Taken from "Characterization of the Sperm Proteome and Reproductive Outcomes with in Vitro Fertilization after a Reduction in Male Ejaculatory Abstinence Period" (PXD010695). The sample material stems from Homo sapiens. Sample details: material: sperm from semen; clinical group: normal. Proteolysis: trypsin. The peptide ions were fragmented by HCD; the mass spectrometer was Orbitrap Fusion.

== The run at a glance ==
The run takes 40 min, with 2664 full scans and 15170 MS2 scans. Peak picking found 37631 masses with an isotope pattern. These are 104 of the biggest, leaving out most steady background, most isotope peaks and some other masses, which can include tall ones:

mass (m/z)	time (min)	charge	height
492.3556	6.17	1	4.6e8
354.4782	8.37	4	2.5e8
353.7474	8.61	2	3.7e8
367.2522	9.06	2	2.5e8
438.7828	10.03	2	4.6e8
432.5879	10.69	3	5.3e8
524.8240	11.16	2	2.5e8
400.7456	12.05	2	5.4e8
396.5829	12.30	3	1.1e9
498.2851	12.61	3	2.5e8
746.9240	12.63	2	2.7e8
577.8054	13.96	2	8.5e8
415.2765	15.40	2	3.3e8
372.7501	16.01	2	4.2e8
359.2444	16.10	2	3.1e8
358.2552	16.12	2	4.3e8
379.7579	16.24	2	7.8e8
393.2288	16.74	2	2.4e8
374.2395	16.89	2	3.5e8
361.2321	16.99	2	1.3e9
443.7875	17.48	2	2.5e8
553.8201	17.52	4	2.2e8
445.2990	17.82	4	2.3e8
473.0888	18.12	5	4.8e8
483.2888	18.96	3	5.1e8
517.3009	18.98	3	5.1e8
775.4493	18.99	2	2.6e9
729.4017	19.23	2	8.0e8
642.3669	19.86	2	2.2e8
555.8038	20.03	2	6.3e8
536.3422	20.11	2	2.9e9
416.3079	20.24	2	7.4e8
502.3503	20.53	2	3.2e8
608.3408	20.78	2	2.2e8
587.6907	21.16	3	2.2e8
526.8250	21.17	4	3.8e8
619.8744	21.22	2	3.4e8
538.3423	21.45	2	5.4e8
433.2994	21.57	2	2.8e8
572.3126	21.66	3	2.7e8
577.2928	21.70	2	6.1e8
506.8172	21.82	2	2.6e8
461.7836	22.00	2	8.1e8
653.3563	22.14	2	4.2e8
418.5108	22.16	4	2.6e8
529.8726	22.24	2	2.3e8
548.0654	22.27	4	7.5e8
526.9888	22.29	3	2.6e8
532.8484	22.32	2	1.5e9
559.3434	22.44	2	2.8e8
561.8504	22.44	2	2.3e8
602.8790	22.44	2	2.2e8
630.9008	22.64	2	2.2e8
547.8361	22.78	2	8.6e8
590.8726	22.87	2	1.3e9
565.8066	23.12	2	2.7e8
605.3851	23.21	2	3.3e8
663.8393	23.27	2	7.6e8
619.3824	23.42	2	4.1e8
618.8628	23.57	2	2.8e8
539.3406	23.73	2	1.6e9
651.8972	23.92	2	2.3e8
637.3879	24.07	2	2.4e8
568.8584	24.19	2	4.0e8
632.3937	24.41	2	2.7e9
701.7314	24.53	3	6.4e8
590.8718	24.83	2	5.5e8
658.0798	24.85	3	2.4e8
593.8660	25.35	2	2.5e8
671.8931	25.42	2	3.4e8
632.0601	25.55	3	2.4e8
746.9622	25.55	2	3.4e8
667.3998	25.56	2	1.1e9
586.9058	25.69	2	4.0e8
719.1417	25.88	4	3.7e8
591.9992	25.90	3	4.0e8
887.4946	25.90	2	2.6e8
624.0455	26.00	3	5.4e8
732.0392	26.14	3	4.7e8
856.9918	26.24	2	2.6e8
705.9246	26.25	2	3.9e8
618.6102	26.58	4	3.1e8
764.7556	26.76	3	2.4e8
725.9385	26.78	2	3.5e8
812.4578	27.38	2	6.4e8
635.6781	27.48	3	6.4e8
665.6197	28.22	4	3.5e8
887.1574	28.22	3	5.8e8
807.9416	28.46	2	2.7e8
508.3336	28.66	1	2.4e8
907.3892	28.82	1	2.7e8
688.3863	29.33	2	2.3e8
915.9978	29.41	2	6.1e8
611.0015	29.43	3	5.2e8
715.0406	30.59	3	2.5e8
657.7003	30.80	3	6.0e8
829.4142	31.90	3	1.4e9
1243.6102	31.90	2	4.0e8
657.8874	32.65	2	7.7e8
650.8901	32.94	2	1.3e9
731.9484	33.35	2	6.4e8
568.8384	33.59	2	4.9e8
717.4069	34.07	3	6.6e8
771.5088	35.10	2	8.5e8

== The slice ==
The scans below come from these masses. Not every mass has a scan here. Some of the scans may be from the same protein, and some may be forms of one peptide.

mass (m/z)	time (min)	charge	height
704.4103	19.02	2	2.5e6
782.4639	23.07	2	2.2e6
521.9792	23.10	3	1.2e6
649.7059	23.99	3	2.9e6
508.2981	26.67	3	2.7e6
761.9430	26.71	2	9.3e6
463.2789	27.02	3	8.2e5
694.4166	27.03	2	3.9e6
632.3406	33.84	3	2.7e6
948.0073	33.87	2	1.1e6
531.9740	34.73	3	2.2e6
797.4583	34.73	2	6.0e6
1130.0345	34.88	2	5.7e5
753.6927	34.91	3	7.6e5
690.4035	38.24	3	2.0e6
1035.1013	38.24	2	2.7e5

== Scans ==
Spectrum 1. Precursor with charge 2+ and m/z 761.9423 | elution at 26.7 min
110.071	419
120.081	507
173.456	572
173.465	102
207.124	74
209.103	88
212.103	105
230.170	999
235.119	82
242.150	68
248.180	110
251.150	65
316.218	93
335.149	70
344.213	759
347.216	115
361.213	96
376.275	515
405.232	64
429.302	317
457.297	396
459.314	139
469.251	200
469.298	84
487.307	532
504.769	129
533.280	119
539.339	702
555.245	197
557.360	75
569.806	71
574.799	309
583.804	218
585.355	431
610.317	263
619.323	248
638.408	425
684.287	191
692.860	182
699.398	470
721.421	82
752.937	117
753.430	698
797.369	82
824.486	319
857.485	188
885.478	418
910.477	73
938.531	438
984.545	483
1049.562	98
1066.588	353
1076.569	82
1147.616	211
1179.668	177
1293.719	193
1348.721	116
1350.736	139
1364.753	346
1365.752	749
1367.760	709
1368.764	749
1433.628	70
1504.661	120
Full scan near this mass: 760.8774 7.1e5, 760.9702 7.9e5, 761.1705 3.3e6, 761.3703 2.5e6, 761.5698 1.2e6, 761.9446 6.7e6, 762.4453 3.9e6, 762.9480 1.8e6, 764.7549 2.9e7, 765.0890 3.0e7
Ion assignments:
376.275,y1+ +K[TMT6plex]
539.339,y2+ +Y
638.408,y3+ +V
824.486,y4+ +W
938.531,y5+ +N
1066.588,y6+ +Q
1179.668,y7+ +I
344.213,b1+ +[TMT6plex]-N
457.297,b2+ +I
585.355,b3+ +Q
699.398,b4+ +N
885.478,b5+ +W
984.545,b6+ +V
1147.616,b7+ +Y
1049.562,y6-NH3+
316.218,a1+
429.302,a2+
557.360,a3+
857.485,a5+
752.937,parent-H2O++
753.430,parent-NH3++
242.150,internal IQ
230.170,intact tag
Peptide matches: {"[TMT6plex]-NIQNWVYK[TMT6plex]": 0.99}

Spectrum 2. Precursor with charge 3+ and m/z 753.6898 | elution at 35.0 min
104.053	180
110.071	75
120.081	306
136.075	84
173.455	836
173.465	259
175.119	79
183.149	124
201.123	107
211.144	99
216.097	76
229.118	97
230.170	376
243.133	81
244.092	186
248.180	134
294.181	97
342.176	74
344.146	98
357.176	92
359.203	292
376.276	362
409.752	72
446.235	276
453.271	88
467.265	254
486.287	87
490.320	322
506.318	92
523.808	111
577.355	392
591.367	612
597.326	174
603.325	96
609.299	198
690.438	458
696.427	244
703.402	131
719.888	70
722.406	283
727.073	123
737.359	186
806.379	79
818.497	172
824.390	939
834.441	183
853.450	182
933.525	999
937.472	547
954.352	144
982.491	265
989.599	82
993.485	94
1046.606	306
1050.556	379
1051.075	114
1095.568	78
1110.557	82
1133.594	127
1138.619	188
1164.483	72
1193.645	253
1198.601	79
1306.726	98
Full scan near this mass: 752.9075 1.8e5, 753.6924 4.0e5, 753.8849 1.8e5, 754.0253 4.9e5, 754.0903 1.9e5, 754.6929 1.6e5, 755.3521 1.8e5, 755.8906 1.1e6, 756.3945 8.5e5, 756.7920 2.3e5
Ion assignments:
376.276,y1+ +K[TMT6plex]
490.320,y2+ +N
591.367,y3+ +T
722.406,y4+ +M
853.450,y5+ +M
982.491,y6+ +E
1095.568,y7+ +L
229.118,b2+ +ID
344.146,b3+ +D
954.352,b8+
1164.483,b10+ +PL
201.123,a2+
453.271,internal PLLE
104.053,Imm-M
120.081,Imm-F
230.170,intact tag
Peptide matches: {"IDDFSESC[Carbamidomethyl]PLLEMMTNK[TMT6plex]": 0.99}

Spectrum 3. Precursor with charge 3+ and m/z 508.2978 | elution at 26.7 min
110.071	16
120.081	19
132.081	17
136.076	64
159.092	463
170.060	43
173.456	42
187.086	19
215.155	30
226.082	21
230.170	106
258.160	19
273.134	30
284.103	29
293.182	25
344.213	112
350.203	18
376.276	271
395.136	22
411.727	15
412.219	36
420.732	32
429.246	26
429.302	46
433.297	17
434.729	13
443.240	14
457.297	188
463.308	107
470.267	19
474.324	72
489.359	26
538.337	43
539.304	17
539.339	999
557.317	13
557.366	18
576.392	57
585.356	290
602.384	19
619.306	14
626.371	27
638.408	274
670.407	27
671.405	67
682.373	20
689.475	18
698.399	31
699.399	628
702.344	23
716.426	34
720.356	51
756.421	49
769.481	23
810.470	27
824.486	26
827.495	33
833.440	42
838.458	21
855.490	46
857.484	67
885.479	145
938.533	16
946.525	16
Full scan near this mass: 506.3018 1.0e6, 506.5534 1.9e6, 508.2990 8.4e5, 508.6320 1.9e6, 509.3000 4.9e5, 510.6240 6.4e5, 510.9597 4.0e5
The same neutral mass as scan 1, at another charge and at about the same time. Shared peaks include that scan's b3+, b4+, b5+, y1+, y2+, y3+, y4+ and y5+.
Ion assignments:
376.276,y1+ +K[TMT6plex]
539.339,y2+ +Y
638.408,y3+ +V
824.486,y4+ +W
938.533,y5+ +N
344.213,b1+ +[TMT6plex]-N
457.297,b2+ +I
585.356,b3+ +Q
699.399,b4+ +N
885.479,b5+ +W
682.373,b4-NH3+
429.302,a2+
557.366,a3+
671.405,a4+
857.484,a5+
136.076,Imm-Y
159.092,Imm-W
230.170,intact tag
Peptide matches: {"[TMT6plex]-NIQNWVYK[TMT6plex]": 0.99}

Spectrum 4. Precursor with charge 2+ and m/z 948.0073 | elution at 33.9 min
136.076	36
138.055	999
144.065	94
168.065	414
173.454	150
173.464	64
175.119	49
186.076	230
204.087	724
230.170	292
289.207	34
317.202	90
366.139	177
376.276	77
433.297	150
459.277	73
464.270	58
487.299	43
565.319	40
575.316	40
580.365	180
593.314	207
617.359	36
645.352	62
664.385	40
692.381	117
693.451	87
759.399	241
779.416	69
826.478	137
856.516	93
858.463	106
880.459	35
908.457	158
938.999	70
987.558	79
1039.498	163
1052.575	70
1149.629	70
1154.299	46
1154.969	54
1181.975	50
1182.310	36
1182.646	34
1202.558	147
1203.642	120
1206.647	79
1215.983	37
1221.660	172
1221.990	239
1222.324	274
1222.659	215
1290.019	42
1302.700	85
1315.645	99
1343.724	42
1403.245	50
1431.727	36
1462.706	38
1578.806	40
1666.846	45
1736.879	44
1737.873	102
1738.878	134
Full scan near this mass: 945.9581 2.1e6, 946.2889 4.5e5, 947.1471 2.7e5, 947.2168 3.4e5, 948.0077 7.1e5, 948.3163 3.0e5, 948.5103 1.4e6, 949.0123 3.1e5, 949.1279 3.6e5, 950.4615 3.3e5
Ion assignments:
376.276,y1+ +K[TMT6plex]
433.297,y2+ +G
580.365,y3+ +F
693.451,y4+ +I
856.516,y5+ +Y
987.558,y6+ +M
1302.700,y9+ +VSE
1431.727,y10+ +E
1578.806,y11+ +F
317.202,b1+ +[TMT6plex]-S
464.270,b2+ +F
593.314,b3+ +E
692.381,b4+ +V
779.416,b5+ +S
908.457,b6+ +E
1039.498,b7+ +M
1202.558,b8+ +Y
1315.645,b9+ +I
1462.706,b10+ +F
289.207,a1+
565.319,a3+
664.385,a4+
880.459,a6+
938.999,parent-H2O++
136.076,Imm-Y
230.170,intact tag
Peptide matches: {"[TMT6plex]-SFEVSEMYIFGK[TMT6plex]": 0.99}

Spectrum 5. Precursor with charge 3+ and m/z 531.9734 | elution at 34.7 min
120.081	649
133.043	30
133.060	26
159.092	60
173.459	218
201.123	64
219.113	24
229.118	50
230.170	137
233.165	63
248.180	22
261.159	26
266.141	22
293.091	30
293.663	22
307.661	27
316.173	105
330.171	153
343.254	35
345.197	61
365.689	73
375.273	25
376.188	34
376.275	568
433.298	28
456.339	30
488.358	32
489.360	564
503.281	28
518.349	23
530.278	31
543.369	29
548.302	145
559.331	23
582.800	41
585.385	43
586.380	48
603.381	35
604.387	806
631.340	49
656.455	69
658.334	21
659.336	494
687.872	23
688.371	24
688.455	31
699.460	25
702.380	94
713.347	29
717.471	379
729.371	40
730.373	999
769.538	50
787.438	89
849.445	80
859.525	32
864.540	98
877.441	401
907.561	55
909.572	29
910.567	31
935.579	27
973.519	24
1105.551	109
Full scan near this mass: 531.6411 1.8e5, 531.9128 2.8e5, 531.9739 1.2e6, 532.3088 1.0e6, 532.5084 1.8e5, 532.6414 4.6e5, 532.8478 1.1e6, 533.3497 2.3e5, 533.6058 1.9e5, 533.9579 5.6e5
Ion assignments:
376.275,y1+ +K[TMT6plex]
489.360,y2+ +L
604.387,y3+ +D
717.471,y4+ +L
864.540,y5+ +F
935.579,y6+ +A
345.197,b1+ +[TMT6plex]-D
659.336,b3+ +WQ
730.373,b4+ +A
877.441,b5+ +F
1105.551,b7+ +LD
586.380,y3-H2O+
699.460,y4-H2O+
713.347,b4-NH3+
503.281,a2+
631.340,a3+
702.380,a4+
849.445,a5+
201.123,internal LD-CO
219.113,internal AF
229.118,internal LD
233.165,internal FL-CO
261.159,internal FL
376.188,internal FLD
120.081,Imm-F
159.092,Imm-W
230.170,intact tag
Peptide matches: {"[TMT6plex]-DWQAFLDLK[TMT6plex]": 0.99}

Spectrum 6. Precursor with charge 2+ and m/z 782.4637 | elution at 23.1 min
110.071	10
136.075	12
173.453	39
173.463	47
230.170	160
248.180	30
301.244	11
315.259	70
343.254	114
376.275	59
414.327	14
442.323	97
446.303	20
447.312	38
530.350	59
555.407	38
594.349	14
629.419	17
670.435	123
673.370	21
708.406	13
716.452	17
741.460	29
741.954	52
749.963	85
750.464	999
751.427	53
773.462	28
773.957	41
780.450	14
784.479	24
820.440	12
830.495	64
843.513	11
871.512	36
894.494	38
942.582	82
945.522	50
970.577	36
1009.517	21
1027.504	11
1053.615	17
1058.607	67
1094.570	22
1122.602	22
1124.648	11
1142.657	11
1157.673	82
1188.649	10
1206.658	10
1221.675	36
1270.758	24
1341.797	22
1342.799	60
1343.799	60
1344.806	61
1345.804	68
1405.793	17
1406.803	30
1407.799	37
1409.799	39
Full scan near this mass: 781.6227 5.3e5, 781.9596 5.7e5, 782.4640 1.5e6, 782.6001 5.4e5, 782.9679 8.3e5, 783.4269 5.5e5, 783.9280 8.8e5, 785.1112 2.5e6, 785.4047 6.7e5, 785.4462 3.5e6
Ion assignments:
376.275,y1+ +K[TMT6plex]
447.312,y2+ +A
594.349,y3+ +M[Oxidation]
780.450,y5+ +SV
894.494,y6+ +N
1009.517,y7+ +D
1122.602,y8+ +L
1221.675,y9+ +V
343.254,b1+ +[TMT6plex]-I
442.323,b2+ +V
555.407,b3+ +L
670.435,b4+ +D
784.479,b5+ +N
871.512,b6+ +S
970.577,b7+ +V
1188.649,b9+ +M[Oxidation]A
530.350,y3-CH4SO+
629.419,y4-CH4SO+
716.452,y5-CH4SO+
830.495,y6-CH4SO+
945.522,y7-CH4SO+
1058.607,y8-CH4SO+
1157.673,y9-CH4SO+
1053.615,b8-CH4SO+
1124.648,b9-CH4SO+
315.259,a1+
414.327,a2+
843.513,a6+
942.582,a7+
750.464,parent-CH4SO++
773.462,parent-H2O++
773.957,parent-NH3++
230.170,intact tag
Peptide matches: {"[TMT6plex]-IVLDNSVM[Oxidation]AK[TMT6plex]": 0.99}

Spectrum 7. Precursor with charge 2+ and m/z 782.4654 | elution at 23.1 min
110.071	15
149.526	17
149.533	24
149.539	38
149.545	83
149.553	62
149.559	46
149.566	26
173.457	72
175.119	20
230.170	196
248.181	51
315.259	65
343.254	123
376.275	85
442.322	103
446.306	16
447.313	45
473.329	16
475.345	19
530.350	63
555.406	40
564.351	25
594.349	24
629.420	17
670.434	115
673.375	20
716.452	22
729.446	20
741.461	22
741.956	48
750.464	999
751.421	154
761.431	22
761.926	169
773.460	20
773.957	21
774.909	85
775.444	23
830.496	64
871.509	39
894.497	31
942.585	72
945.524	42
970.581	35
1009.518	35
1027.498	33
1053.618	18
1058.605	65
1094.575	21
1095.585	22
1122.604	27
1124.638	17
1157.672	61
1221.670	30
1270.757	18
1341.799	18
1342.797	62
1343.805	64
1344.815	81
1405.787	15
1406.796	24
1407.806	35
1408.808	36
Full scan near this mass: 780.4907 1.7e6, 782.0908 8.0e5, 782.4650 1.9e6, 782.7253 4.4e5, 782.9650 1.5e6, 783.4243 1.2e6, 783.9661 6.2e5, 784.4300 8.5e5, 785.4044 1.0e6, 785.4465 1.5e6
Same precursor as scan 6 and at about the same time. Recurring here: scan 6's b7+, y1+, y2+, y3+, y6+, y7+, y8+ and y9+.
Ion assignments:
376.275,y1+ +K[TMT6plex]
447.313,y2+ +A
594.349,y3+ +M[Oxidation]
894.497,y6+ +NSV
1009.518,y7+ +D
1122.604,y8+ +L
1221.670,y9+ +V
343.254,b1+ +[TMT6plex]-I
442.322,b2+ +V
555.406,b3+ +L
670.434,b4+ +D
871.509,b6+ +NS
970.581,b7+ +V
530.350,y3-CH4SO+
629.420,y4-CH4SO+
716.452,y5-CH4SO+
830.496,y6-CH4SO+
945.524,y7-CH4SO+
1058.605,y8-CH4SO+
1157.672,y9-CH4SO+
1053.618,b8-CH4SO+
315.259,a1+
942.585,a7+
750.464,parent-CH4SO++
773.460,parent-H2O++
230.170,intact tag
773.957,parent-H2O++ M+1
Peptide matches: {"[TMT6plex]-IVLDNSVM[Oxidation]AK[TMT6plex]": 0.99}

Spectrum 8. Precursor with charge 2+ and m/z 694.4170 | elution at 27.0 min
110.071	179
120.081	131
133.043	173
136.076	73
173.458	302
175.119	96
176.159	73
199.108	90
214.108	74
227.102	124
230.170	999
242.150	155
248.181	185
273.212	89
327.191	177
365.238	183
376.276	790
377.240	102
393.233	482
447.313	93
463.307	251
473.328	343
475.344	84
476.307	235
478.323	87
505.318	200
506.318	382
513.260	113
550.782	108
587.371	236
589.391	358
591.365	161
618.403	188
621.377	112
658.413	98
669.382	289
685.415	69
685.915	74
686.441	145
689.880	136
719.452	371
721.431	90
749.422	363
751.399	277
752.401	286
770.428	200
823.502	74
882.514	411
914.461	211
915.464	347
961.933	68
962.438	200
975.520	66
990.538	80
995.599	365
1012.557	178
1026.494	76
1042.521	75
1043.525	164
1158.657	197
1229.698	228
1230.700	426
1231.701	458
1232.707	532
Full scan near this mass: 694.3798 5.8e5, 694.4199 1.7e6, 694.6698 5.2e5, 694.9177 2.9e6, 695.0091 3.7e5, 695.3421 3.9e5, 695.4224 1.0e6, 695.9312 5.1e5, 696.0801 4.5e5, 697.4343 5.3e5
Ion assignments:
376.276,y1+ +K[TMT6plex]
505.318,y2+ +E
618.403,y3+ +L
719.452,y4+ +T
882.514,y5+ +Y
995.599,y6+ +L
393.233,b1+ +[TMT6plex]-Y
506.318,b2+ +L
669.382,b3+ +Y
770.428,b4+ +T
1012.557,b6+ +LE
365.238,a1+
478.323,a2+
685.415,parent-H2O++
136.076,Imm-Y
230.170,intact tag
685.915,parent-H2O++ M+1
Peptide matches: {"[TMT6plex]-YLYTLEK[TMT6plex]": 0.99}

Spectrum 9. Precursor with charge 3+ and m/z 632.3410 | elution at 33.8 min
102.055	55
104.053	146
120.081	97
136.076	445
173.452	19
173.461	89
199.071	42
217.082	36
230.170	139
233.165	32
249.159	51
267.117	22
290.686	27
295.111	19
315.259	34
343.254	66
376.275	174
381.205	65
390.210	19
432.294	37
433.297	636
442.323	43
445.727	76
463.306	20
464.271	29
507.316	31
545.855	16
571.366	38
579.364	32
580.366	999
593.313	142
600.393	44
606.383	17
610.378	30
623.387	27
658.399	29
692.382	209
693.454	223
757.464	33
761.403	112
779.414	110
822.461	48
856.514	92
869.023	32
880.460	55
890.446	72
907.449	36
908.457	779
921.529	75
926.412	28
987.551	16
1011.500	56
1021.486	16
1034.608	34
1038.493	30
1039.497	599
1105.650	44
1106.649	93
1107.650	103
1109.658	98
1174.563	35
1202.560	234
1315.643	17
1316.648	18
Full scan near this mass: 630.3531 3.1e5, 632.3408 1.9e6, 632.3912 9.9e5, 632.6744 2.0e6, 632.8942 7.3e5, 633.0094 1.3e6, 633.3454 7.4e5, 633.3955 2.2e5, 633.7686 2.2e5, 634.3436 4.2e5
Same neutral mass as scan 4, in a different charge state and at about the same time. Shared peaks include scan 4's b8+, b9+, y1+, y2+, y3+, y4+, y5+ and y6+.
Ion assignments:
376.275,y1+ +K[TMT6plex]
433.297,y2+ +G
580.366,y3+ +F
290.686,y3++
693.454,y4+ +I
856.514,y5+ +Y
987.551,y6+ +M
464.271,b2+ +[TMT6plex]-SF
593.313,b3+ +E
692.382,b4+ +V
779.414,b5+ +S
908.457,b6+ +E
1039.497,b7+ +M
1202.560,b8+ +Y
1315.643,b9+ +I
761.403,b5-H2O+
890.446,b6-H2O+
1021.486,b7-H2O+
880.460,a6+
1011.500,a7+
1174.563,a8+
199.071,internal SE-H2O
217.082,internal SE
267.117,internal MY-CO
295.111,internal MY
102.055,Imm-E
104.053,Imm-M
120.081,Imm-F
136.076,Imm-Y
230.170,intact tag
1316.648,b9+ M+1
Peptide matches: {"[TMT6plex]-SFEVSEMYIFGK[TMT6plex]": 0.99}
Likely co-fragmented peptide: [TMT6plex]-LVESVMK[TMT6plex], 2+, precursor 632.39. Ions: b2+ 442.323, y2+ 507.316, b3+ 571.366, y3+ 606.383, b4+ 658.399, b5+ 757.464, y5+ 822.461, y6+ 921.529

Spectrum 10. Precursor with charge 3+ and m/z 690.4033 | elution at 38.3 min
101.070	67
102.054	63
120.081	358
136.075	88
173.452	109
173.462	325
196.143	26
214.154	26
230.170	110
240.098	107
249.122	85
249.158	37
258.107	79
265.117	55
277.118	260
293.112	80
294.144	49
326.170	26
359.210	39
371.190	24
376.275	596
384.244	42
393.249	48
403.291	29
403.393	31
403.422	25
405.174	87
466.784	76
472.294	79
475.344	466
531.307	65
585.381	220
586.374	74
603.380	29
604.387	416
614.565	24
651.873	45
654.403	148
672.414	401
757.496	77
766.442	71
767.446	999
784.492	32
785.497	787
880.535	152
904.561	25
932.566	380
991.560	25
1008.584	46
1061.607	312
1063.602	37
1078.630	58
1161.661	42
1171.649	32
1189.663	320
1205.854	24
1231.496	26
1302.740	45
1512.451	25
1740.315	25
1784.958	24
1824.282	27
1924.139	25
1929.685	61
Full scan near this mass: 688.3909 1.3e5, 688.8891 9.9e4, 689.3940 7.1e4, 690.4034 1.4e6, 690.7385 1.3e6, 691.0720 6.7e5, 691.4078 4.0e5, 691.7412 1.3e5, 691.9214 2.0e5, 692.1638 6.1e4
Ion assignments:
376.275,y1+ +K[TMT6plex]
475.344,y2+ +V
604.387,y3+ +E
767.446,y4+ +Y
880.535,y5+ +I
1008.584,y6+ +Q
359.210,b1+ +[TMT6plex]-E
472.294,b2+ +L
585.381,b3+ +I
672.414,b4+ +S
785.497,b5+ +I
932.566,b6+ +F
1061.607,b7+ +E
1189.663,b8+ +Q
1302.740,b9+ +I
586.374,y3-H2O+
991.560,y6-NH3+
654.403,b4-H2O+
1171.649,b8-H2O+
757.496,a5+
240.098,internal EQ-H2O
249.122,internal FE-CO
258.107,internal EQ
265.117,internal YE-CO
277.118,internal FE
293.112,internal YE
371.190,internal EQI
405.174,internal FEQ
101.070,Imm-Q
102.054,Imm-E
120.081,Imm-F
136.075,Imm-Y
230.170,intact tag
Peptide matches: {"[TMT6plex]-ELISIFEQIYEVK[TMT6plex]": 0.99}

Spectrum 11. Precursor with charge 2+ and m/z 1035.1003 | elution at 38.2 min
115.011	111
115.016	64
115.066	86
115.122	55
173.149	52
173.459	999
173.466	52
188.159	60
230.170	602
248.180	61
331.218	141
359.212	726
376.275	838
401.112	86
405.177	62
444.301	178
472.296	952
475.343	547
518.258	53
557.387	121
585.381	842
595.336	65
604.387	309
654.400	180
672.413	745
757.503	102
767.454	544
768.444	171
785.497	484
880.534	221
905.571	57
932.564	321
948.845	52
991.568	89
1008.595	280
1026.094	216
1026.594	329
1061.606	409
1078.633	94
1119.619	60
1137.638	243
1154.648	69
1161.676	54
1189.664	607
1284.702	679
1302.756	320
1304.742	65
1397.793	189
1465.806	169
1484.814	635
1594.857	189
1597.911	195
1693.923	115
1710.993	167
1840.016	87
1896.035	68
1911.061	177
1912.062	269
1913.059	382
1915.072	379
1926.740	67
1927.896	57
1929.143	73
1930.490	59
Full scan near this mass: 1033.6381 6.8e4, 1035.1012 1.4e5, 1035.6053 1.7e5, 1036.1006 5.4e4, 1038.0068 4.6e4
Same neutral mass as scan 10, in a different charge state and at about the same time. Recurring here: scan 10's b8+, b9+, y1+, y2+, y3+, y4+, y5+ and y6+.
Ion assignments:
376.275,y1+ +K[TMT6plex]
475.343,y2+ +V
604.387,y3+ +E
767.454,y4+ +Y
880.534,y5+ +I
1008.595,y6+ +Q
1137.638,y7+ +E
1284.702,y8+ +F
1397.793,y9+ +I
1484.814,y10+ +S
1597.911,y11+ +I
1710.993,y12+ +L
359.212,b1+ +[TMT6plex]-E
472.296,b2+ +L
585.381,b3+ +I
672.413,b4+ +S
785.497,b5+ +I
932.564,b6+ +F
1061.606,b7+ +E
1189.664,b8+ +Q
1302.756,b9+ +I
1465.806,b10+ +Y
1594.857,b11+ +E
1693.923,b12+ +V
991.568,y6-NH3+
1119.619,y7-H2O+
654.400,b4-H2O+
331.218,a1+
444.301,a2+
557.387,a3+
757.503,a5+
1161.676,a8+
1026.094,parent-H2O++
1026.594,parent-NH3++
405.177,internal FEQ
518.258,internal IFEQ
230.170,intact tag
Peptide matches: {"[TMT6plex]-ELISIFEQIYEVK[TMT6plex]": 0.99}

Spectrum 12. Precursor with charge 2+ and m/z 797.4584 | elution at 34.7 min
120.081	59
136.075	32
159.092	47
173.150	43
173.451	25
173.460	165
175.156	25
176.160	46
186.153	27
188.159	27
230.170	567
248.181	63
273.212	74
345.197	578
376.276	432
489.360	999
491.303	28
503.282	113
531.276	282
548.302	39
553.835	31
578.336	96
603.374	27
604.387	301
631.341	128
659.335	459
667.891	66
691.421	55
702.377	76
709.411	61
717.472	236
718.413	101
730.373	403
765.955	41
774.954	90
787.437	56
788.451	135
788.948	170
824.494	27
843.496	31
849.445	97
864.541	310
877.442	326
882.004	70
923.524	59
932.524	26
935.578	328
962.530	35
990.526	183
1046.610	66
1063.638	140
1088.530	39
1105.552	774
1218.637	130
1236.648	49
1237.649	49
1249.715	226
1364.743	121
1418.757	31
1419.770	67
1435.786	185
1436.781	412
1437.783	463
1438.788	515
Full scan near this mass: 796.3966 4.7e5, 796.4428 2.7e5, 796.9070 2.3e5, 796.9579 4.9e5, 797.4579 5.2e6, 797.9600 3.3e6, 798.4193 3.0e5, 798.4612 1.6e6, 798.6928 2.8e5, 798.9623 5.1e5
The same neutral mass as scan 5, in a different charge state and at about the same time. Recurring here: that scan's b5+, b7+, y1+, y2+, y3+, y4+, y5+ and y6+.
Ion assignments:
376.276,y1+ +K[TMT6plex]
489.360,y2+ +L
604.387,y3+ +D
717.472,y4+ +L
864.541,y5+ +F
935.578,y6+ +A
1063.638,y7+ +Q
1249.715,y8+ +W
345.197,b1+ +[TMT6plex]-D
531.276,b2+ +W
659.335,b3+ +Q
730.373,b4+ +A
877.442,b5+ +F
990.526,b6+ +L
1105.552,b7+ +D
1218.637,b8+ +L
1046.610,y7-NH3+
1088.530,b7-NH3+
503.282,a2+
631.341,a3+
702.377,a4+
849.445,a5+
962.530,a6+
788.451,parent-H2O++
788.948,parent-NH3++
120.081,Imm-F
159.092,Imm-W
230.170,intact tag
Peptide matches: {"[TMT6plex]-DWQAFLDLK[TMT6plex]": 0.99}

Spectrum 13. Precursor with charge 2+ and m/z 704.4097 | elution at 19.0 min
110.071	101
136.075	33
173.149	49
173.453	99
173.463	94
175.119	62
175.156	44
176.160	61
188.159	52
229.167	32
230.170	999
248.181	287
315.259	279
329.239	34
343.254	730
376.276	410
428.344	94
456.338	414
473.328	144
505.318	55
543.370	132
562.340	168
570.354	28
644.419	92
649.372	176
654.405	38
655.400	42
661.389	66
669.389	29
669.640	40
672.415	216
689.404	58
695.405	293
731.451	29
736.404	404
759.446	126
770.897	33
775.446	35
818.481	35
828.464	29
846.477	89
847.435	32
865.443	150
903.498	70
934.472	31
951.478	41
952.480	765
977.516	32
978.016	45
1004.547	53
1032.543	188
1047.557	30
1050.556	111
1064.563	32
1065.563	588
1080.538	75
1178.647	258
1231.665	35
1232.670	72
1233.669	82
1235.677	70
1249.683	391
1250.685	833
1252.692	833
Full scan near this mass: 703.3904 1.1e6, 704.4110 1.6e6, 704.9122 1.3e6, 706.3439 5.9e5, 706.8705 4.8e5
Ion assignments:
376.276,y1+ +K[TMT6plex]
505.318,y2+ +E
562.340,y3+ +G
649.372,y4+ +S
736.404,y5+ +S
865.443,y6+ +E
952.480,y7+ +S
1065.563,y8+ +I
343.254,b1+ +[TMT6plex]-L
456.338,b2+ +I
543.370,b3+ +S
672.415,b4+ +E
759.446,b5+ +S
846.477,b6+ +S
903.498,b7+ +G
1032.543,b8+ +E
847.435,y6-H2O+
934.472,y7-H2O+
1047.557,y8-H2O+
654.405,b4-H2O+
828.464,b6-H2O+
315.259,a1+
428.344,a2+
644.419,a4+
731.451,a5+
818.481,a6+
1004.547,a8+
695.405,parent-H2O++
230.170,intact tag
Peptide matches: {"[TMT6plex]-LISESSGEK[TMT6plex]": 0.99}

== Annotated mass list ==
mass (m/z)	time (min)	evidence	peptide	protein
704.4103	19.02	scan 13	[TMT6plex]-LISESSGEK[TMT6plex]	DNAH8
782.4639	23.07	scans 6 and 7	[TMT6plex]-IVLDNSVM[Oxidation]AK[TMT6plex]	DNAH8
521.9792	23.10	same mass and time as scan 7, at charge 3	[TMT6plex]-IVLDNSVM[Oxidation]AK[TMT6plex]	DNAH8
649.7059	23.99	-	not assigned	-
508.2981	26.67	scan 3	[TMT6plex]-NIQNWVYK[TMT6plex]	DNAH8
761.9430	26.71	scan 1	[TMT6plex]-NIQNWVYK[TMT6plex]	DNAH8
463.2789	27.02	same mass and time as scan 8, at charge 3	[TMT6plex]-YLYTLEK[TMT6plex]	DNAH8 (or a close relative)
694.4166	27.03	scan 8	[TMT6plex]-YLYTLEK[TMT6plex]	DNAH8 (or a close relative)
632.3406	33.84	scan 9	[TMT6plex]-SFEVSEMYIFGK[TMT6plex]	DNAH8
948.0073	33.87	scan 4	[TMT6plex]-SFEVSEMYIFGK[TMT6plex]	DNAH8
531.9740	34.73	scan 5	[TMT6plex]-DWQAFLDLK[TMT6plex]	DNAH8 (or a close relative)
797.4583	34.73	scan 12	[TMT6plex]-DWQAFLDLK[TMT6plex]	DNAH8 (or a close relative)
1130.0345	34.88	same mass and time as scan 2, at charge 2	IDDFSESC[Carbamidomethyl]PLLEMMTNK[TMT6plex]	DNAH8
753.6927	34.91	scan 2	IDDFSESC[Carbamidomethyl]PLLEMMTNK[TMT6plex]	DNAH8
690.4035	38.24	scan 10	[TMT6plex]-ELISIFEQIYEVK[TMT6plex]	DNAH8
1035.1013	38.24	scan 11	[TMT6plex]-ELISIFEQIYEVK[TMT6plex]	DNAH8

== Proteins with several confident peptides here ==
- Scans 1, 2, 3, 4, 5, 6, 7, 8, 9, 10, 11, 12 and 13: 8 peptides of Dynein axonemal heavy chain 8 (DNAH8, Q96JB1). These scans cover residues 236-242, 341-361, 773-785, 1328-1336, 1339-1355, 1473-1480 and 1639-1648 of its 4490 residues. 2 of the peptides could also come from a close relative.